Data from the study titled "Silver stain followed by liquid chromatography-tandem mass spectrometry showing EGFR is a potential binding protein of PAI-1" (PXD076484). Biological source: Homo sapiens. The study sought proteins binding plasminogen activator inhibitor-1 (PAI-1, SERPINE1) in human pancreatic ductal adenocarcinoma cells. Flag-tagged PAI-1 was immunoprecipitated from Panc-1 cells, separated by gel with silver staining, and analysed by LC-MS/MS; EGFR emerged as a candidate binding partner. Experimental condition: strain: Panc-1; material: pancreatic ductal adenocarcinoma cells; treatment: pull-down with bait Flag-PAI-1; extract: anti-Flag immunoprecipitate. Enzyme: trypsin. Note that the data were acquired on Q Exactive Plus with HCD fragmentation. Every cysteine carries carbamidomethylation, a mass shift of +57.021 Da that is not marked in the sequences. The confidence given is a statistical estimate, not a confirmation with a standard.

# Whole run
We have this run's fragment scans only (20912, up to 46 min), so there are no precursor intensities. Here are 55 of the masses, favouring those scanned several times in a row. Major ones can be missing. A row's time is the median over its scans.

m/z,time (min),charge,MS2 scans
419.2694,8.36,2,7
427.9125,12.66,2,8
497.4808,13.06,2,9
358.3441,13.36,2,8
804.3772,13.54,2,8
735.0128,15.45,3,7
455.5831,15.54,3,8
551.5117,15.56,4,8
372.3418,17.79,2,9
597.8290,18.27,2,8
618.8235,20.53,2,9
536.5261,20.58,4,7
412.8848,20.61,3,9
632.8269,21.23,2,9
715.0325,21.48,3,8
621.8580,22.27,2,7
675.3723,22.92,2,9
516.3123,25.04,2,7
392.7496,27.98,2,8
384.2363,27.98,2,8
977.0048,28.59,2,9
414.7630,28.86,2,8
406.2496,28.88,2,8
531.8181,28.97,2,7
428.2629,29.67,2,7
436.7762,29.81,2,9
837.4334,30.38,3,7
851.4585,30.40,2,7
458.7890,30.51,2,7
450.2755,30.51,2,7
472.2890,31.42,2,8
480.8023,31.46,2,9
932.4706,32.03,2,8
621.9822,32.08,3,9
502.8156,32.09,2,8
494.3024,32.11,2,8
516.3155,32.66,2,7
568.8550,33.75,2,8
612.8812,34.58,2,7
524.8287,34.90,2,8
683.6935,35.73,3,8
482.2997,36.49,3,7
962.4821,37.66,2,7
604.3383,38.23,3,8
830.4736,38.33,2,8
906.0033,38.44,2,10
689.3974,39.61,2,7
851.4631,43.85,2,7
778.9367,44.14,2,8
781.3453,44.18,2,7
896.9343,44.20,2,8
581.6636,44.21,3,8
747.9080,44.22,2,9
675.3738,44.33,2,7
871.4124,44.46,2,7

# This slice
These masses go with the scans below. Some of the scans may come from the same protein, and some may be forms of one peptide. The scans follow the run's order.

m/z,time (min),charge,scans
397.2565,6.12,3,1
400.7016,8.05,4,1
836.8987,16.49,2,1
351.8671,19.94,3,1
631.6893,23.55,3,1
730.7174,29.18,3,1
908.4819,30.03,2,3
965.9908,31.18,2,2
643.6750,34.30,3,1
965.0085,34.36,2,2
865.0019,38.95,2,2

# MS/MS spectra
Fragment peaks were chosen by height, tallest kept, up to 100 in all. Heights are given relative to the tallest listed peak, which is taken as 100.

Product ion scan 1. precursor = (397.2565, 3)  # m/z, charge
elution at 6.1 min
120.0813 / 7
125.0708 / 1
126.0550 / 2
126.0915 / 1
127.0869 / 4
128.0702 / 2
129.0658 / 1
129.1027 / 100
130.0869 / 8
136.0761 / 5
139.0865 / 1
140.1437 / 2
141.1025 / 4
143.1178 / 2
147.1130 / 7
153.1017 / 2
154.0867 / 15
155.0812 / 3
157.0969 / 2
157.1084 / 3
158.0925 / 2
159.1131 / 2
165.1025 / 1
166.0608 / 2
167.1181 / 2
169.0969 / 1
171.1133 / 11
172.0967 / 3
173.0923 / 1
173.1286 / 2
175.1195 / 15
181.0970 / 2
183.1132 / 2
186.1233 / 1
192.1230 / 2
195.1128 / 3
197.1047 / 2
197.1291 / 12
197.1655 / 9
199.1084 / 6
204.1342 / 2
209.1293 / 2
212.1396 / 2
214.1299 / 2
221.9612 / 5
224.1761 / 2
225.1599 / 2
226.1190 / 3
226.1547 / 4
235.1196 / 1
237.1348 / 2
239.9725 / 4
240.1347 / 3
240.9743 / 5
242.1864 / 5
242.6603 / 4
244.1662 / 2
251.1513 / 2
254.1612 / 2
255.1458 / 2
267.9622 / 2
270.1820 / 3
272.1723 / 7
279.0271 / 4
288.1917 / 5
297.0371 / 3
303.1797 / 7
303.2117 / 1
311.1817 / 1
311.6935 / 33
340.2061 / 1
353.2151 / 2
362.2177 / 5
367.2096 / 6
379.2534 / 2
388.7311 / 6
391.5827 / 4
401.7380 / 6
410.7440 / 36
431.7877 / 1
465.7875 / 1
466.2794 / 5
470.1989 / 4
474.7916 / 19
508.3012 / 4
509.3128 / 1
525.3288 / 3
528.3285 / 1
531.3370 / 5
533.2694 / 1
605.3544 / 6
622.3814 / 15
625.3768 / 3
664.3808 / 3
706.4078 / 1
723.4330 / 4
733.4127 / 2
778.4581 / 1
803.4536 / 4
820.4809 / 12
Fragment matches:
y1: 175.1195
y2: 272.1723
y4: 525.3288
y5: 622.3814
y5^2: 311.6935
y6: 723.4330
y6^2: 362.2177
y7: 820.4809
y7^2: 410.7440
y8^2: 474.7916
y9^2: 531.3370
b2: 242.1864
y1-H2O: 157.1084
y1-NH3: 158.0925
y2-H2O: 254.1612
y2-NH3: 255.1458
y4-NH3: 508.3012
y5-NH3: 605.3544
y5-NH3^2: 303.1797
y6-NH3: 706.4078
y6-H2O^2: 353.2151
y7-NH3: 803.4536
y7-H2O^2: 401.7380
y8-H2O^2: 465.7875
y8-NH3^2: 466.2794
b2-H2O: 224.1761
b2-NH3: 225.1599
precursor-NH3^3: 391.5827
Candidate: KLKPTPPRPR (confidence 99%)

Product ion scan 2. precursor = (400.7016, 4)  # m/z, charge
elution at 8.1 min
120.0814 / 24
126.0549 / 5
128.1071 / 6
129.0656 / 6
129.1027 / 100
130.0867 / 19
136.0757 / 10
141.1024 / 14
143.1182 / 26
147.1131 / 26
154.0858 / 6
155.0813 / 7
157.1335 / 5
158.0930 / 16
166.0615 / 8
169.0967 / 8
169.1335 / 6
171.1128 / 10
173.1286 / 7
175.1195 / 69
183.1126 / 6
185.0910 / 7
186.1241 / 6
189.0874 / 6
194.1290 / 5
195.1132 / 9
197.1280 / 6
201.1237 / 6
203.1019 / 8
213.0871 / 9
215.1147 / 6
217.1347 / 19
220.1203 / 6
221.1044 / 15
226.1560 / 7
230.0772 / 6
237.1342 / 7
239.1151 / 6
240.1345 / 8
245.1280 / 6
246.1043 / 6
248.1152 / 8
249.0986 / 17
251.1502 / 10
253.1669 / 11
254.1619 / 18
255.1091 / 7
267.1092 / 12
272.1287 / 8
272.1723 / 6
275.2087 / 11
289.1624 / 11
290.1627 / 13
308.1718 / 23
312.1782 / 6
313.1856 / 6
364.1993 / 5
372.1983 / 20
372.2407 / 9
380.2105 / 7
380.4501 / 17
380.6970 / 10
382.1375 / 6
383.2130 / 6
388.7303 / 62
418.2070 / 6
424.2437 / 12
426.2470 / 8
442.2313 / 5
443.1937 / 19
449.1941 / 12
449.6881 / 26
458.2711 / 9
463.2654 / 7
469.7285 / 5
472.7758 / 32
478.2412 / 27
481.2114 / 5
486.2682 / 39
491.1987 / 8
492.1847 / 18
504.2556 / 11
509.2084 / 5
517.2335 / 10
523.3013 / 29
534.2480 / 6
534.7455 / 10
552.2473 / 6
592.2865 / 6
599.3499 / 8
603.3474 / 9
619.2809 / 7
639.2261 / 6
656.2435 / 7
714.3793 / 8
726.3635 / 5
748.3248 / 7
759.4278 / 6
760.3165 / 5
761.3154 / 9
Fragment matches:
y1: 175.1195
y2: 272.1723
y4: 426.2470
y5: 523.3013
y7^2: 388.7303
y9^2: 472.7758
b4: 509.2084
b4^2: 255.1091
b5: 656.2435
y1-NH3: 158.0930
y2-H2O: 254.1619
y7-NH3: 759.4278
b2-H2O: 248.1152
b2-NH3: 249.0986
b4-H2O: 491.1987
b4-NH3: 492.1847
b4-H2O^2: 246.1043
b5-NH3: 639.2261
Candidate: QHQDM(ox)PAPRPPGPR (confidence 99%)

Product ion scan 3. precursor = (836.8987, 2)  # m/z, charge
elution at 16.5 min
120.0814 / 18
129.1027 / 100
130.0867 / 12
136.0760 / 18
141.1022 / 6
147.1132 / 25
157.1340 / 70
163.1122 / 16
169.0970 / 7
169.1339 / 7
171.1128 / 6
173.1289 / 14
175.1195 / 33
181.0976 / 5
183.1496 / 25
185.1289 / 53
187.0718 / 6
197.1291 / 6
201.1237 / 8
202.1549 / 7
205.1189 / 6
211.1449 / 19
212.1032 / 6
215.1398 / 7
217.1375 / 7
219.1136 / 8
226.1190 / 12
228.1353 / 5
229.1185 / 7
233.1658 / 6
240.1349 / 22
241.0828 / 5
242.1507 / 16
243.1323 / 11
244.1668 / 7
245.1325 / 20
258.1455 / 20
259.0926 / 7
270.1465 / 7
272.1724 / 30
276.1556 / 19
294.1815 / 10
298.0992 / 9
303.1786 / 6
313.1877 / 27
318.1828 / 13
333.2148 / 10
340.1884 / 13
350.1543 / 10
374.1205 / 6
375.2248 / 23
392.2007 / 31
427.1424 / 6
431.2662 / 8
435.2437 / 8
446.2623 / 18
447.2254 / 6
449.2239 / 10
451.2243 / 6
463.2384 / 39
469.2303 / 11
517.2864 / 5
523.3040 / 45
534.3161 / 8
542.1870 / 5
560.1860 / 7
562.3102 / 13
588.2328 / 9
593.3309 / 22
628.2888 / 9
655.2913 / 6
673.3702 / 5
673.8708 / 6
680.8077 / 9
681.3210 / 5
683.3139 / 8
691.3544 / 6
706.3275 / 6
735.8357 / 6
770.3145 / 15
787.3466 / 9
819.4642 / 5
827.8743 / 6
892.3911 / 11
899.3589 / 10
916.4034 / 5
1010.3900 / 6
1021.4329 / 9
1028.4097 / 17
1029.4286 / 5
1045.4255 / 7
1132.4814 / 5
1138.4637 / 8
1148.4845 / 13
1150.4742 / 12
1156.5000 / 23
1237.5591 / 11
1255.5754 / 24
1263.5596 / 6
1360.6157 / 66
Fragment matches:
y2: 205.1189
y3: 333.2148
y6: 706.3275
y8: 892.3911
y9: 1021.4329
y10: 1150.4742
y11: 1263.5596
y12: 1360.6157
y12^2: 680.8077
b2: 185.1289
b3: 313.1877
y13-H2O^2: 735.8357
a2: 157.1340
PLE internal: 340.1884
EDE internal: 374.1205
PLEE internal: 469.2303
PLEEGE internal: 655.2913
Candidate: ALQPLEEGEDEEKVS (confidence 99%)

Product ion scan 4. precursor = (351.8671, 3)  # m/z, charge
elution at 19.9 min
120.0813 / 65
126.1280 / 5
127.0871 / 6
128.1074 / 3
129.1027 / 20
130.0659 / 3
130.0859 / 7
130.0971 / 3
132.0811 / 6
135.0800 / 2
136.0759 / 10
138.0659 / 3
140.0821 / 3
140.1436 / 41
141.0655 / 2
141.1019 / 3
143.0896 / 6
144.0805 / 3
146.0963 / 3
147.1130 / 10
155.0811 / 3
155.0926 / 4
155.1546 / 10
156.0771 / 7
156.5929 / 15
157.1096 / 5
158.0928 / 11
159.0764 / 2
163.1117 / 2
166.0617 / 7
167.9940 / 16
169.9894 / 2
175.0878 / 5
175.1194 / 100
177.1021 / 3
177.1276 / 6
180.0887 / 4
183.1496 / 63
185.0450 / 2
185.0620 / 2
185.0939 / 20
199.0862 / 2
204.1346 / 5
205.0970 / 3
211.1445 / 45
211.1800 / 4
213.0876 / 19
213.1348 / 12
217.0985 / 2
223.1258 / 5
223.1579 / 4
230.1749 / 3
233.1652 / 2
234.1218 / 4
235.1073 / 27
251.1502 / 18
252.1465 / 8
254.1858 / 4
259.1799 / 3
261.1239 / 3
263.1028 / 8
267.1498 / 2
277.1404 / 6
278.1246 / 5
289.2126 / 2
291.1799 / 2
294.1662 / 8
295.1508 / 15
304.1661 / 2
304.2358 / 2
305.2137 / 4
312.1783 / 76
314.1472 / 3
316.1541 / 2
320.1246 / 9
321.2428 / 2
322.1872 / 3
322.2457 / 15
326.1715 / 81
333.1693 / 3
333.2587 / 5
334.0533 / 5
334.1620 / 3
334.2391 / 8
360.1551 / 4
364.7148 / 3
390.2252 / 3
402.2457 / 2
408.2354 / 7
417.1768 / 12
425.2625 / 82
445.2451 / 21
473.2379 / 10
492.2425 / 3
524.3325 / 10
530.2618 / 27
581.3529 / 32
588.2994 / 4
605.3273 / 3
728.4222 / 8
Fragment matches:
y1: 175.1194
y3: 425.2625
y3^2: 213.1348
y4: 524.3325
b2^2: 157.1096
b4: 530.2618
y1-NH3: 158.0928
y3-NH3: 408.2354
Candidate: RRGCVHLR (confidence 60%); else RRGCVLHR (confidence 25%); else none of these (confidence 15%)

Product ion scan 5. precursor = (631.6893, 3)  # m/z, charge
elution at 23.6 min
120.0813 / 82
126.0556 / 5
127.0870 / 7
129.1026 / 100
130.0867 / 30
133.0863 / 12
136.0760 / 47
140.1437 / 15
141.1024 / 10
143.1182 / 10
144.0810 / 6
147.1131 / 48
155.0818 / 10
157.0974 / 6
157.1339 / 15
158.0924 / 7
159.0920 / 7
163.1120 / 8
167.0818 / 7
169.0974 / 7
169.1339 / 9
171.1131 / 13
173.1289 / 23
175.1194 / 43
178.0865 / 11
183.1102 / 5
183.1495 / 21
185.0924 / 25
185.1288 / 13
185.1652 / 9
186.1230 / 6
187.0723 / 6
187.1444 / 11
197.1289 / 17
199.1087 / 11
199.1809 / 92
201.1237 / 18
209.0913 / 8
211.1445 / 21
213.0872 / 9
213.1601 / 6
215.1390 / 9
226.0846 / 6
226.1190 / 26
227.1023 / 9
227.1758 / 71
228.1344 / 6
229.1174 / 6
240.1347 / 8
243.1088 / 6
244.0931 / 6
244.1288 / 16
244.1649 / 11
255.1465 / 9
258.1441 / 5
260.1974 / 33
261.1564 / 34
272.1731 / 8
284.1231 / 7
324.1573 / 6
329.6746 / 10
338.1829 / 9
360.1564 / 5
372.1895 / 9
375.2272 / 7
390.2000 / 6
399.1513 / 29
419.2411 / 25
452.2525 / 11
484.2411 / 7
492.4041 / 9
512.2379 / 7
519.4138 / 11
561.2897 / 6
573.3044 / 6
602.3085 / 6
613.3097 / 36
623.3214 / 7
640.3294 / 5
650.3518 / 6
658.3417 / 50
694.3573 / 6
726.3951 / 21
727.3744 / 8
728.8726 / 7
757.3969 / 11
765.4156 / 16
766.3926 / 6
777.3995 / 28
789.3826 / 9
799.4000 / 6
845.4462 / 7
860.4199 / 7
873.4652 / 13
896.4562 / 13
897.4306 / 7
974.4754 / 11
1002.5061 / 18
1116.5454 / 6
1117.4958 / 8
Fragment matches:
y1: 147.1131
y2: 260.1974
y3: 375.2272
y5: 561.2897
y6: 658.3417
y6^2: 329.6746
y7: 789.3826
y8: 860.4199
y13^2: 728.8726
y14^2: 777.3995
b2: 227.1758
y1-H2O: 129.1026
y1-NH3: 130.0867
y6-H2O: 640.3294
a2: 199.1809
PGE internal: 284.1231
PPE internal: 324.1573
PGED internal: 399.1513
PPEK internal: 452.2525
PEKE internal: 484.2411
PGEDL internal: 512.2379
Candidate: IILPPEKELAMPGEDLK (confidence 99%)

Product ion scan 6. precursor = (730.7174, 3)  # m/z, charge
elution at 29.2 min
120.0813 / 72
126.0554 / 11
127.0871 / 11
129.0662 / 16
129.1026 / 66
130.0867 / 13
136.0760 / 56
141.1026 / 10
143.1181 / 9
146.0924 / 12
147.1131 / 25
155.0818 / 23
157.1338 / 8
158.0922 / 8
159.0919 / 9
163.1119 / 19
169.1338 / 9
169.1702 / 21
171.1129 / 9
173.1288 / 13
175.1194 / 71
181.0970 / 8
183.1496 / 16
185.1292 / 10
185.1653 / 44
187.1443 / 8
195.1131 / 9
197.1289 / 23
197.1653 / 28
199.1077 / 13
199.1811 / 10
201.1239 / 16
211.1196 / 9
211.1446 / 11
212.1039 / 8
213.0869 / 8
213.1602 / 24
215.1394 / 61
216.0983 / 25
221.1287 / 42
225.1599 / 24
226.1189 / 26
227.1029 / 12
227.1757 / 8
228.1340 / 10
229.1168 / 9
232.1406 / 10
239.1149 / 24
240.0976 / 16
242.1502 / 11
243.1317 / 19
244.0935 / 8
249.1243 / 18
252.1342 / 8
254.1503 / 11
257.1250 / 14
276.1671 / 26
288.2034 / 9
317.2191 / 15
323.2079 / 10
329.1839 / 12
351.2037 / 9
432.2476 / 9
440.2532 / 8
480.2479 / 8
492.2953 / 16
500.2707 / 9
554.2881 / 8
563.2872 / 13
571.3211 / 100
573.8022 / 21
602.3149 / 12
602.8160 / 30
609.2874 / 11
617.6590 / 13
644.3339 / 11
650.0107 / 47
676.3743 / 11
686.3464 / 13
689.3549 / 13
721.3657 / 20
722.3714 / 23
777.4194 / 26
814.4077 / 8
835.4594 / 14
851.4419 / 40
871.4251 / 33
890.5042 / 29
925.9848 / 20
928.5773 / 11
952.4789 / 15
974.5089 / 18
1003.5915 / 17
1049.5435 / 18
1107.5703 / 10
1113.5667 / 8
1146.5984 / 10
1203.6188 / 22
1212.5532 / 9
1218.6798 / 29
Fragment matches:
y1: 175.1194
y3^2: 181.0970
y5: 571.3211
y6: 686.3464
y7: 814.4077
y8: 871.4251
y9^2: 500.2707
y10: 1113.5667
y17^2: 925.9848
y17^3: 617.6590
y18^2: 974.5089
y18^3: 650.0107
b2: 243.1317
b7: 722.3714
y1-NH3: 158.0922
y5-NH3: 554.2881
a2: 215.1394
PPG internal: 252.1342
PGV internal: 254.1503
PPGV internal: 351.2037
PPGVE internal: 480.2479
PPGVEE internal: 609.2874
Candidate: ELPPGVEELLNKGQDPLADR (confidence 99%)
Further peaks fit a co-eluting peptide: QQGPPTPFDFLGR, 2+, precursor 730.37. Ions: y2 232.1406, b2 257.1250, y4 492.2953, y7 851.4419, y9 1049.5435, y10 1146.5984, y11 1203.6188

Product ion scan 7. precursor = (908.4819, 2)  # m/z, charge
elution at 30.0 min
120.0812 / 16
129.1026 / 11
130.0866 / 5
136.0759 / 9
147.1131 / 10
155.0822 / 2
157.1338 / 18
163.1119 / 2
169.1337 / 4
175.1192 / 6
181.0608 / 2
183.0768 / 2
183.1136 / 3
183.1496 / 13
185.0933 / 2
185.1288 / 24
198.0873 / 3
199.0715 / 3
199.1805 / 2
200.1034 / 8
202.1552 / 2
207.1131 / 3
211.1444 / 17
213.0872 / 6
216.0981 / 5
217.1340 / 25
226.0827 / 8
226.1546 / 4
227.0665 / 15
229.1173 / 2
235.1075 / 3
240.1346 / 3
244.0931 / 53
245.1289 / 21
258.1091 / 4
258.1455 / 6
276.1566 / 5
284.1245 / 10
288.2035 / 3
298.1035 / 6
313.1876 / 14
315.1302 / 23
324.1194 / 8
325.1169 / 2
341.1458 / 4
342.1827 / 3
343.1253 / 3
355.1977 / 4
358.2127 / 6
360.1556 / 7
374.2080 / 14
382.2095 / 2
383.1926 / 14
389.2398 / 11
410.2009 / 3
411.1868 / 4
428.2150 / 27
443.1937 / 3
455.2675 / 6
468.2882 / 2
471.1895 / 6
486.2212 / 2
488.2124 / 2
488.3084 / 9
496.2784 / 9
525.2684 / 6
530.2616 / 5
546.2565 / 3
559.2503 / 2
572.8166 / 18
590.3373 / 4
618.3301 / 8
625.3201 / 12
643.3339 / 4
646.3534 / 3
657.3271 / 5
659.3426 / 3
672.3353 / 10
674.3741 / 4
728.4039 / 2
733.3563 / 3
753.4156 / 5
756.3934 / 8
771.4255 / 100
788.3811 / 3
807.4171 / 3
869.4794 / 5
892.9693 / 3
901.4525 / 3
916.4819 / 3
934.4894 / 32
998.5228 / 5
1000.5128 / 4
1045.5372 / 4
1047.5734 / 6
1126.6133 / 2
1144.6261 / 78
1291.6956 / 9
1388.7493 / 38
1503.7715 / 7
Fragment matches:
y1: 147.1131
y2: 276.1566
y3: 389.2398
y4: 488.3084
y6: 674.3741
y7: 771.4255
y8: 934.4894
y9: 1047.5734
y10: 1144.6261
y10^2: 572.8166
y11: 1291.6956
y11^2: 646.3534
y12: 1388.7493
y13: 1503.7715
b2: 185.1288
b3: 313.1876
b4: 428.2150
b5: 525.2684
b6: 672.3353
b9: 1045.5372
y1-H2O: 129.1026
y1-NH3: 130.0866
y2-H2O: 258.1455
y7-H2O: 753.4156
y8-H2O: 916.4819
y10-H2O: 1126.6133
y14-H2O^2: 807.4171
b4-H2O: 410.2009
b4-NH3: 411.1868
a2: 157.1338
PG internal: 155.0822
PL-CO internal: 183.1496
DP-CO internal: 185.0933
AQ internal: 200.1034
PL internal: 211.1444
DP internal: 213.0872
QD-CO internal: 216.0981
PF-CO internal: 217.1340
EV internal: 229.1173
QD internal: 244.0931
PF internal: 245.1289
PGE internal: 284.1245
AQD internal: 315.1302
QDP internal: 341.1458
PFP internal: 342.1827
FPL internal: 358.2127
DPF internal: 360.1556
PLY internal: 374.2080
PGEV internal: 383.1926
PFPL internal: 455.2675
QDPF internal: 488.2124
PGEVL internal: 496.2784
PFPLY internal: 618.3301
PGEVLE internal: 625.3201
PLYPGE internal: 657.3271
imm(F): 120.0812
imm(Y): 136.0759
Candidate: LAQDPFPLYPGEVLEK (confidence 99%)

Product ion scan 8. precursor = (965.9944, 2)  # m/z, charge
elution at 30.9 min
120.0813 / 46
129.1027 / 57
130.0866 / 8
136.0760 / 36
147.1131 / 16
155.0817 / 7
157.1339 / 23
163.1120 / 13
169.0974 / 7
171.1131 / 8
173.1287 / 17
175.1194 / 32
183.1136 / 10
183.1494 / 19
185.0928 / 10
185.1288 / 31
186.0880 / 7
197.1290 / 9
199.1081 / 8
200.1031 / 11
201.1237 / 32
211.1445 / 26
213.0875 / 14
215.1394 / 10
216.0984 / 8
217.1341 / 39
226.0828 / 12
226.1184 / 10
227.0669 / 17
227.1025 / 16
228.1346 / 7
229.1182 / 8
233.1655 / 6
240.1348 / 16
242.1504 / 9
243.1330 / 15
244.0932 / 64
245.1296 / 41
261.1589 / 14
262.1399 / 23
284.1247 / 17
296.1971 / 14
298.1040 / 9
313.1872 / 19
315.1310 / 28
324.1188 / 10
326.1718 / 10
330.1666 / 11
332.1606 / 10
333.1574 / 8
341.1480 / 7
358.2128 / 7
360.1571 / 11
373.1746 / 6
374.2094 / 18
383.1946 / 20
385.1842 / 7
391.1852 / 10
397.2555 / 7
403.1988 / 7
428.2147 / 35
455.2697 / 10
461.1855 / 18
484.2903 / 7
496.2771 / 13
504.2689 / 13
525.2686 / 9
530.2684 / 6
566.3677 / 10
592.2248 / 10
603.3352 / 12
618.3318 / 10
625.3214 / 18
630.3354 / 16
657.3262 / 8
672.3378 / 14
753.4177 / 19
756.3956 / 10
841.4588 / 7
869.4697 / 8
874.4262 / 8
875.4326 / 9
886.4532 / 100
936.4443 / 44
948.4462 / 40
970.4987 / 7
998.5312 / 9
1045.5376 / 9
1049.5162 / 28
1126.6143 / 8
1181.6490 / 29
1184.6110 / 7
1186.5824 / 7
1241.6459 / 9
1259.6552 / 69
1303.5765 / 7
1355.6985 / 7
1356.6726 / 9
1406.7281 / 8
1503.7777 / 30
Against scan 7, the neutral mass is about 115.03 Da heavier. The peaks in common include that scan's b2, b3, b4, b5, b6 and b9. Moved by the same mass: that scan's y1 to 262.1399 (y2 here), y2 to 391.1852 (y3 here), y3 to 504.2689 (y4 here), y4 to 603.3352 (y5 here), y7 to 886.4532 (y8 here).
Fragment matches:
y2: 262.1399
y3: 391.1852
y4: 504.2689
y5: 603.3352
y8: 886.4532
y9: 1049.5162
y11: 1259.6552
y11^2: 630.3354
y12: 1406.7281
y13: 1503.7777
b2: 185.1288
b3: 313.1872
b4: 428.2147
b5: 525.2686
b6: 672.3378
b9: 1045.5376
y3-H2O: 373.1746
y11-H2O: 1241.6459
a2: 157.1339
PGE internal: 284.1247
AQD internal: 315.1310
QDP internal: 341.1480
FPL internal: 358.2128
DPF internal: 360.1571
PLY internal: 374.2094
PGEV internal: 383.1946
PFPL internal: 455.2697
PGEVL internal: 496.2771
PFPLY internal: 618.3318
PGEVLE internal: 625.3214
PLYPGE internal: 657.3262
imm(F): 120.0813
imm(Y): 136.0760
Candidate: LAQDPFPLYPGEVLEKD (confidence 99%)

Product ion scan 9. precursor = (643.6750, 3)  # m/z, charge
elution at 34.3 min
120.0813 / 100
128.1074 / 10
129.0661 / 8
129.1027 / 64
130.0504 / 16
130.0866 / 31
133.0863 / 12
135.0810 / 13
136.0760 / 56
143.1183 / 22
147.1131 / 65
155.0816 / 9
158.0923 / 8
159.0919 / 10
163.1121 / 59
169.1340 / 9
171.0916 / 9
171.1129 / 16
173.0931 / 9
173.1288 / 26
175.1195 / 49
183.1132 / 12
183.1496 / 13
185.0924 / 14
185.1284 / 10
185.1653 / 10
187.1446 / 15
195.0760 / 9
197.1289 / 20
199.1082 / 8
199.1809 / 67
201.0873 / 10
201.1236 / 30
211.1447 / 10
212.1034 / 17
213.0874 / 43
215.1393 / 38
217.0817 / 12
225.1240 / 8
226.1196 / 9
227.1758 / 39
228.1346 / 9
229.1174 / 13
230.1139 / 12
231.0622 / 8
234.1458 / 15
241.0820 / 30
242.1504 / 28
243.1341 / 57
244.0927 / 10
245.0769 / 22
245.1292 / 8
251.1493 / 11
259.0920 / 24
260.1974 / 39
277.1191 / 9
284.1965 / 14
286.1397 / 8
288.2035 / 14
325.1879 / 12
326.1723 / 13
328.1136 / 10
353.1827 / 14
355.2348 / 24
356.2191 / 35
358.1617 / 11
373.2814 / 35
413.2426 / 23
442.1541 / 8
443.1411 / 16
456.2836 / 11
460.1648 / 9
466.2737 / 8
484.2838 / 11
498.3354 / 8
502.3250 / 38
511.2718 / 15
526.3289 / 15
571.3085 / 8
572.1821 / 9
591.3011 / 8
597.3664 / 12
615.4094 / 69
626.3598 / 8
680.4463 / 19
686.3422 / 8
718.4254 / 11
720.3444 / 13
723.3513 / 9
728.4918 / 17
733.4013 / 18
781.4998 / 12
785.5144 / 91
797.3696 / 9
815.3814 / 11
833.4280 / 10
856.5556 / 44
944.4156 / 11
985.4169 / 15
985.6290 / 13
Fragment matches:
y1: 147.1131
y2: 260.1974
y3: 373.2814
y3^2: 187.1446
y4: 502.3250
y5: 615.4094
y6: 728.4918
y7: 785.5144
y8: 856.5556
b2: 227.1758
b3: 355.2348
b4: 456.2836
b5: 571.3085
b6: 686.3422
b7: 815.3814
b8: 944.4156
y1-H2O: 129.1027
y1-NH3: 130.0866
b7-H2O: 797.3696
a2: 199.1809
AGL internal: 242.1504
GLL internal: 284.1965
LLE internal: 356.2191
GLLE internal: 413.2426
QTDD internal: 460.1648
Candidate: LLQTDDEEEAGLLELLK (confidence 99%)
Further peaks fit a co-eluting peptide: HLM(ox)LPDFDLLEDIESK, 3+, precursor 644.32. Ions: y2 234.1458, b2 251.1493, b4 511.2718, y5 591.3011, y6 720.3444, b6 723.3513, y7 833.4280

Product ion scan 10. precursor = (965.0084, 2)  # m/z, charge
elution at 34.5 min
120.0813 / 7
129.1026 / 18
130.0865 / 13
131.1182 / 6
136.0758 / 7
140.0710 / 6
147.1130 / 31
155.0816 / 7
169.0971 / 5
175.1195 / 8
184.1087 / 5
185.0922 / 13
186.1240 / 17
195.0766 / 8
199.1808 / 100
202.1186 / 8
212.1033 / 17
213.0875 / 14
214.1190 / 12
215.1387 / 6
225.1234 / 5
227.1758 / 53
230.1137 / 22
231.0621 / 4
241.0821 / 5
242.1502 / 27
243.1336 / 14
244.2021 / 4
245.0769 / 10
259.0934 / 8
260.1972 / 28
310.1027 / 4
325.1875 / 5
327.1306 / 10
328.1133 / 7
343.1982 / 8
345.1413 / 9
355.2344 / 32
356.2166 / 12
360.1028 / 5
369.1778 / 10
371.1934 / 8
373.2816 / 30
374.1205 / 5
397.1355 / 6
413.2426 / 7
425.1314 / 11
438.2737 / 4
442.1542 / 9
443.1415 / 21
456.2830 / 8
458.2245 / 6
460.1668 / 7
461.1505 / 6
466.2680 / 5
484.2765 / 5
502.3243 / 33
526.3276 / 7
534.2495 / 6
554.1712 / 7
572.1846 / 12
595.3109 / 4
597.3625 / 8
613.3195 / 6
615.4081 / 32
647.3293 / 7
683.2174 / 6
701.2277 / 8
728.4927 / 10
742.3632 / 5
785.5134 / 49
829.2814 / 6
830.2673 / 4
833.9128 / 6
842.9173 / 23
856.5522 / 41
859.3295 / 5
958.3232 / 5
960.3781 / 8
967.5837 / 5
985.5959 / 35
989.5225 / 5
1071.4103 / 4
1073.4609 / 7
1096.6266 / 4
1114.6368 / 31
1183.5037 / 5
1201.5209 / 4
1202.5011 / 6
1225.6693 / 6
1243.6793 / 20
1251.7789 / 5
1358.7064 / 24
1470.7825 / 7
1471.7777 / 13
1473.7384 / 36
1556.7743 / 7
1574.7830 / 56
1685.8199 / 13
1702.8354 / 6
Same neutral mass as scan 9, at another charge and at about the same time. The peaks in common include scan 9's y1, y2, y3, y4, y5, y6, y7 and y8.
Fragment matches:
y1: 147.1130
y2: 260.1972
y3: 373.2816
y4: 502.3243
y5: 615.4081
y6: 728.4927
y7: 785.5134
y8: 856.5522
y9: 985.5959
y10: 1114.6368
y11: 1243.6793
y12: 1358.7064
y13: 1473.7384
y14: 1574.7830
y15: 1702.8354
b2: 227.1758
b3: 355.2344
b4: 456.2830
b9: 1073.4609
b11: 1201.5209
y1-H2O: 129.1026
y1-NH3: 130.0865
y9-H2O: 967.5837
y10-H2O: 1096.6266
y11-H2O: 1225.6693
y14-H2O: 1556.7743
y15-NH3: 1685.8199
y15-H2O^2: 842.9173
b4-H2O: 438.2737
b11-H2O: 1183.5037
a2: 199.1808
QT-CO internal: 202.1186
QT-H2O internal: 212.1033
LE-CO internal: 215.1387
LE-H2O internal: 225.1234
QT internal: 230.1137
DD internal: 231.0621
EE-H2O internal: 241.0821
LQ internal: 242.1502
LE internal: 243.1336
DE internal: 245.0769
EE internal: 259.0934
LQT-H2O internal: 325.1875
QTD-H2O internal: 327.1306
LQT internal: 343.1982
QTD internal: 345.1413
LLE internal: 356.2166
DDE internal: 360.1028
EAGL internal: 371.1934
DEE internal: 374.1205
GLLE internal: 413.2426
LQTD internal: 458.2245
QTDD internal: 460.1668
TDDE internal: 461.1505
Candidate: LLQTDDEEEAGLLELLK (confidence 99%)

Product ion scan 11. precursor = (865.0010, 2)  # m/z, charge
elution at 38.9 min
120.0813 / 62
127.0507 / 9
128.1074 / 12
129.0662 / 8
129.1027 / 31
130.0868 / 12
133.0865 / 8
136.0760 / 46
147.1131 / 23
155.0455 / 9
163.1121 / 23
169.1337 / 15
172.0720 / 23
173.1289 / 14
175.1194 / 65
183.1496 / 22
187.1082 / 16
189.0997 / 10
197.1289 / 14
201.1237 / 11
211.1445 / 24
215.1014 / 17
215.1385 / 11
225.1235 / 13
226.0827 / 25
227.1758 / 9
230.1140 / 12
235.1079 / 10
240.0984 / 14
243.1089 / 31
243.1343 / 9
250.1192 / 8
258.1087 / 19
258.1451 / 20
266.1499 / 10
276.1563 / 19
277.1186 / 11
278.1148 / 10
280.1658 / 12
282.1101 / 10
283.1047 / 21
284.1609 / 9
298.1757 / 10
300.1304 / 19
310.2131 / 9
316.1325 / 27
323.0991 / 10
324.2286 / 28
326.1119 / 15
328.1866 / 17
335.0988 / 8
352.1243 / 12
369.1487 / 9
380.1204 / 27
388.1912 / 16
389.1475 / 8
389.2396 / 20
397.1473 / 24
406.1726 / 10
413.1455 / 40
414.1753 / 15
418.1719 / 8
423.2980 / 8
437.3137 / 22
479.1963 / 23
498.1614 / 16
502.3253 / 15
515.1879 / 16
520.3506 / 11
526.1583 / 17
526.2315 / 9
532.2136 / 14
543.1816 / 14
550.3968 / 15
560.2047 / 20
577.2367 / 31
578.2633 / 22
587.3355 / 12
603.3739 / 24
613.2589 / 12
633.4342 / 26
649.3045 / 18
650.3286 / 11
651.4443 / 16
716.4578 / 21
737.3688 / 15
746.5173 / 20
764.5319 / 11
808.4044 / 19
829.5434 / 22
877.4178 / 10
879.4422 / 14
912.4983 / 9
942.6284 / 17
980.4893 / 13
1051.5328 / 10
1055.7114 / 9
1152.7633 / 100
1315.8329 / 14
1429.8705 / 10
Fragment matches:
y1: 147.1131
y2: 276.1563
y3: 389.2396
y4: 502.3253
y5: 603.3739
y6: 716.4578
y7: 829.5434
y8: 942.6284
y9: 1055.7114
y10: 1152.7633
y11: 1315.8329
y12: 1429.8705
b2: 172.0720
b3: 300.1304
b4: 414.1753
b5: 577.2367
y1-H2O: 129.1027
y1-NH3: 130.0868
y2-H2O: 258.1451
b2-NH3: 155.0455
b3-NH3: 283.1047
b4-NH3: 397.1473
PLL internal: 324.2286
QNY internal: 406.1726
PLLL internal: 437.3137
PLLLL internal: 550.3968
PLLLLT internal: 651.4443
imm(Y): 136.0760
Candidate: GNQNYPLLLLTLLEK (confidence 99%)

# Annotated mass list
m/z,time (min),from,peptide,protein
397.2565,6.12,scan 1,KLKPTPPRPR,SPIRE1
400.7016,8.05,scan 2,QHQDM(ox)PAPRPPGPR,SEL1L
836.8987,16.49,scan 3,ALQPLEEGEDEEKVS,MVP
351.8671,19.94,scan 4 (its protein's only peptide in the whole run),RRGCVHLR (uncertain),"SAPCD2, if the peptide is right (rests on one peptide)"
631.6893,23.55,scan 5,IILPPEKELAMPGEDLK,TUFM
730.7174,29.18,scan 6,ELPPGVEELLNKGQDPLADR,MVP
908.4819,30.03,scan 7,LAQDPFPLYPGEVLEK,MVP
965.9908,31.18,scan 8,LAQDPFPLYPGEVLEKD,MVP
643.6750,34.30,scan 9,LLQTDDEEEAGLLELLK,CSE1L
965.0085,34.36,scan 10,LLQTDDEEEAGLLELLK,CSE1L
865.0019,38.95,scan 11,GNQNYPLLLLTLLEK,CSE1L

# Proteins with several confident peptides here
- Scans 3, 6, 7 and 8: 4 peptides of Major vault protein (MVP, Q14764). These scans cover residues 92-108, 336-350 and 418-437 of its 893 residues.
- Scans 9, 10 and 11: 2 peptides of Exportin-2 (CSE1L, P55060). These scans cover residues 38-52 and 252-268 of its 971 residues.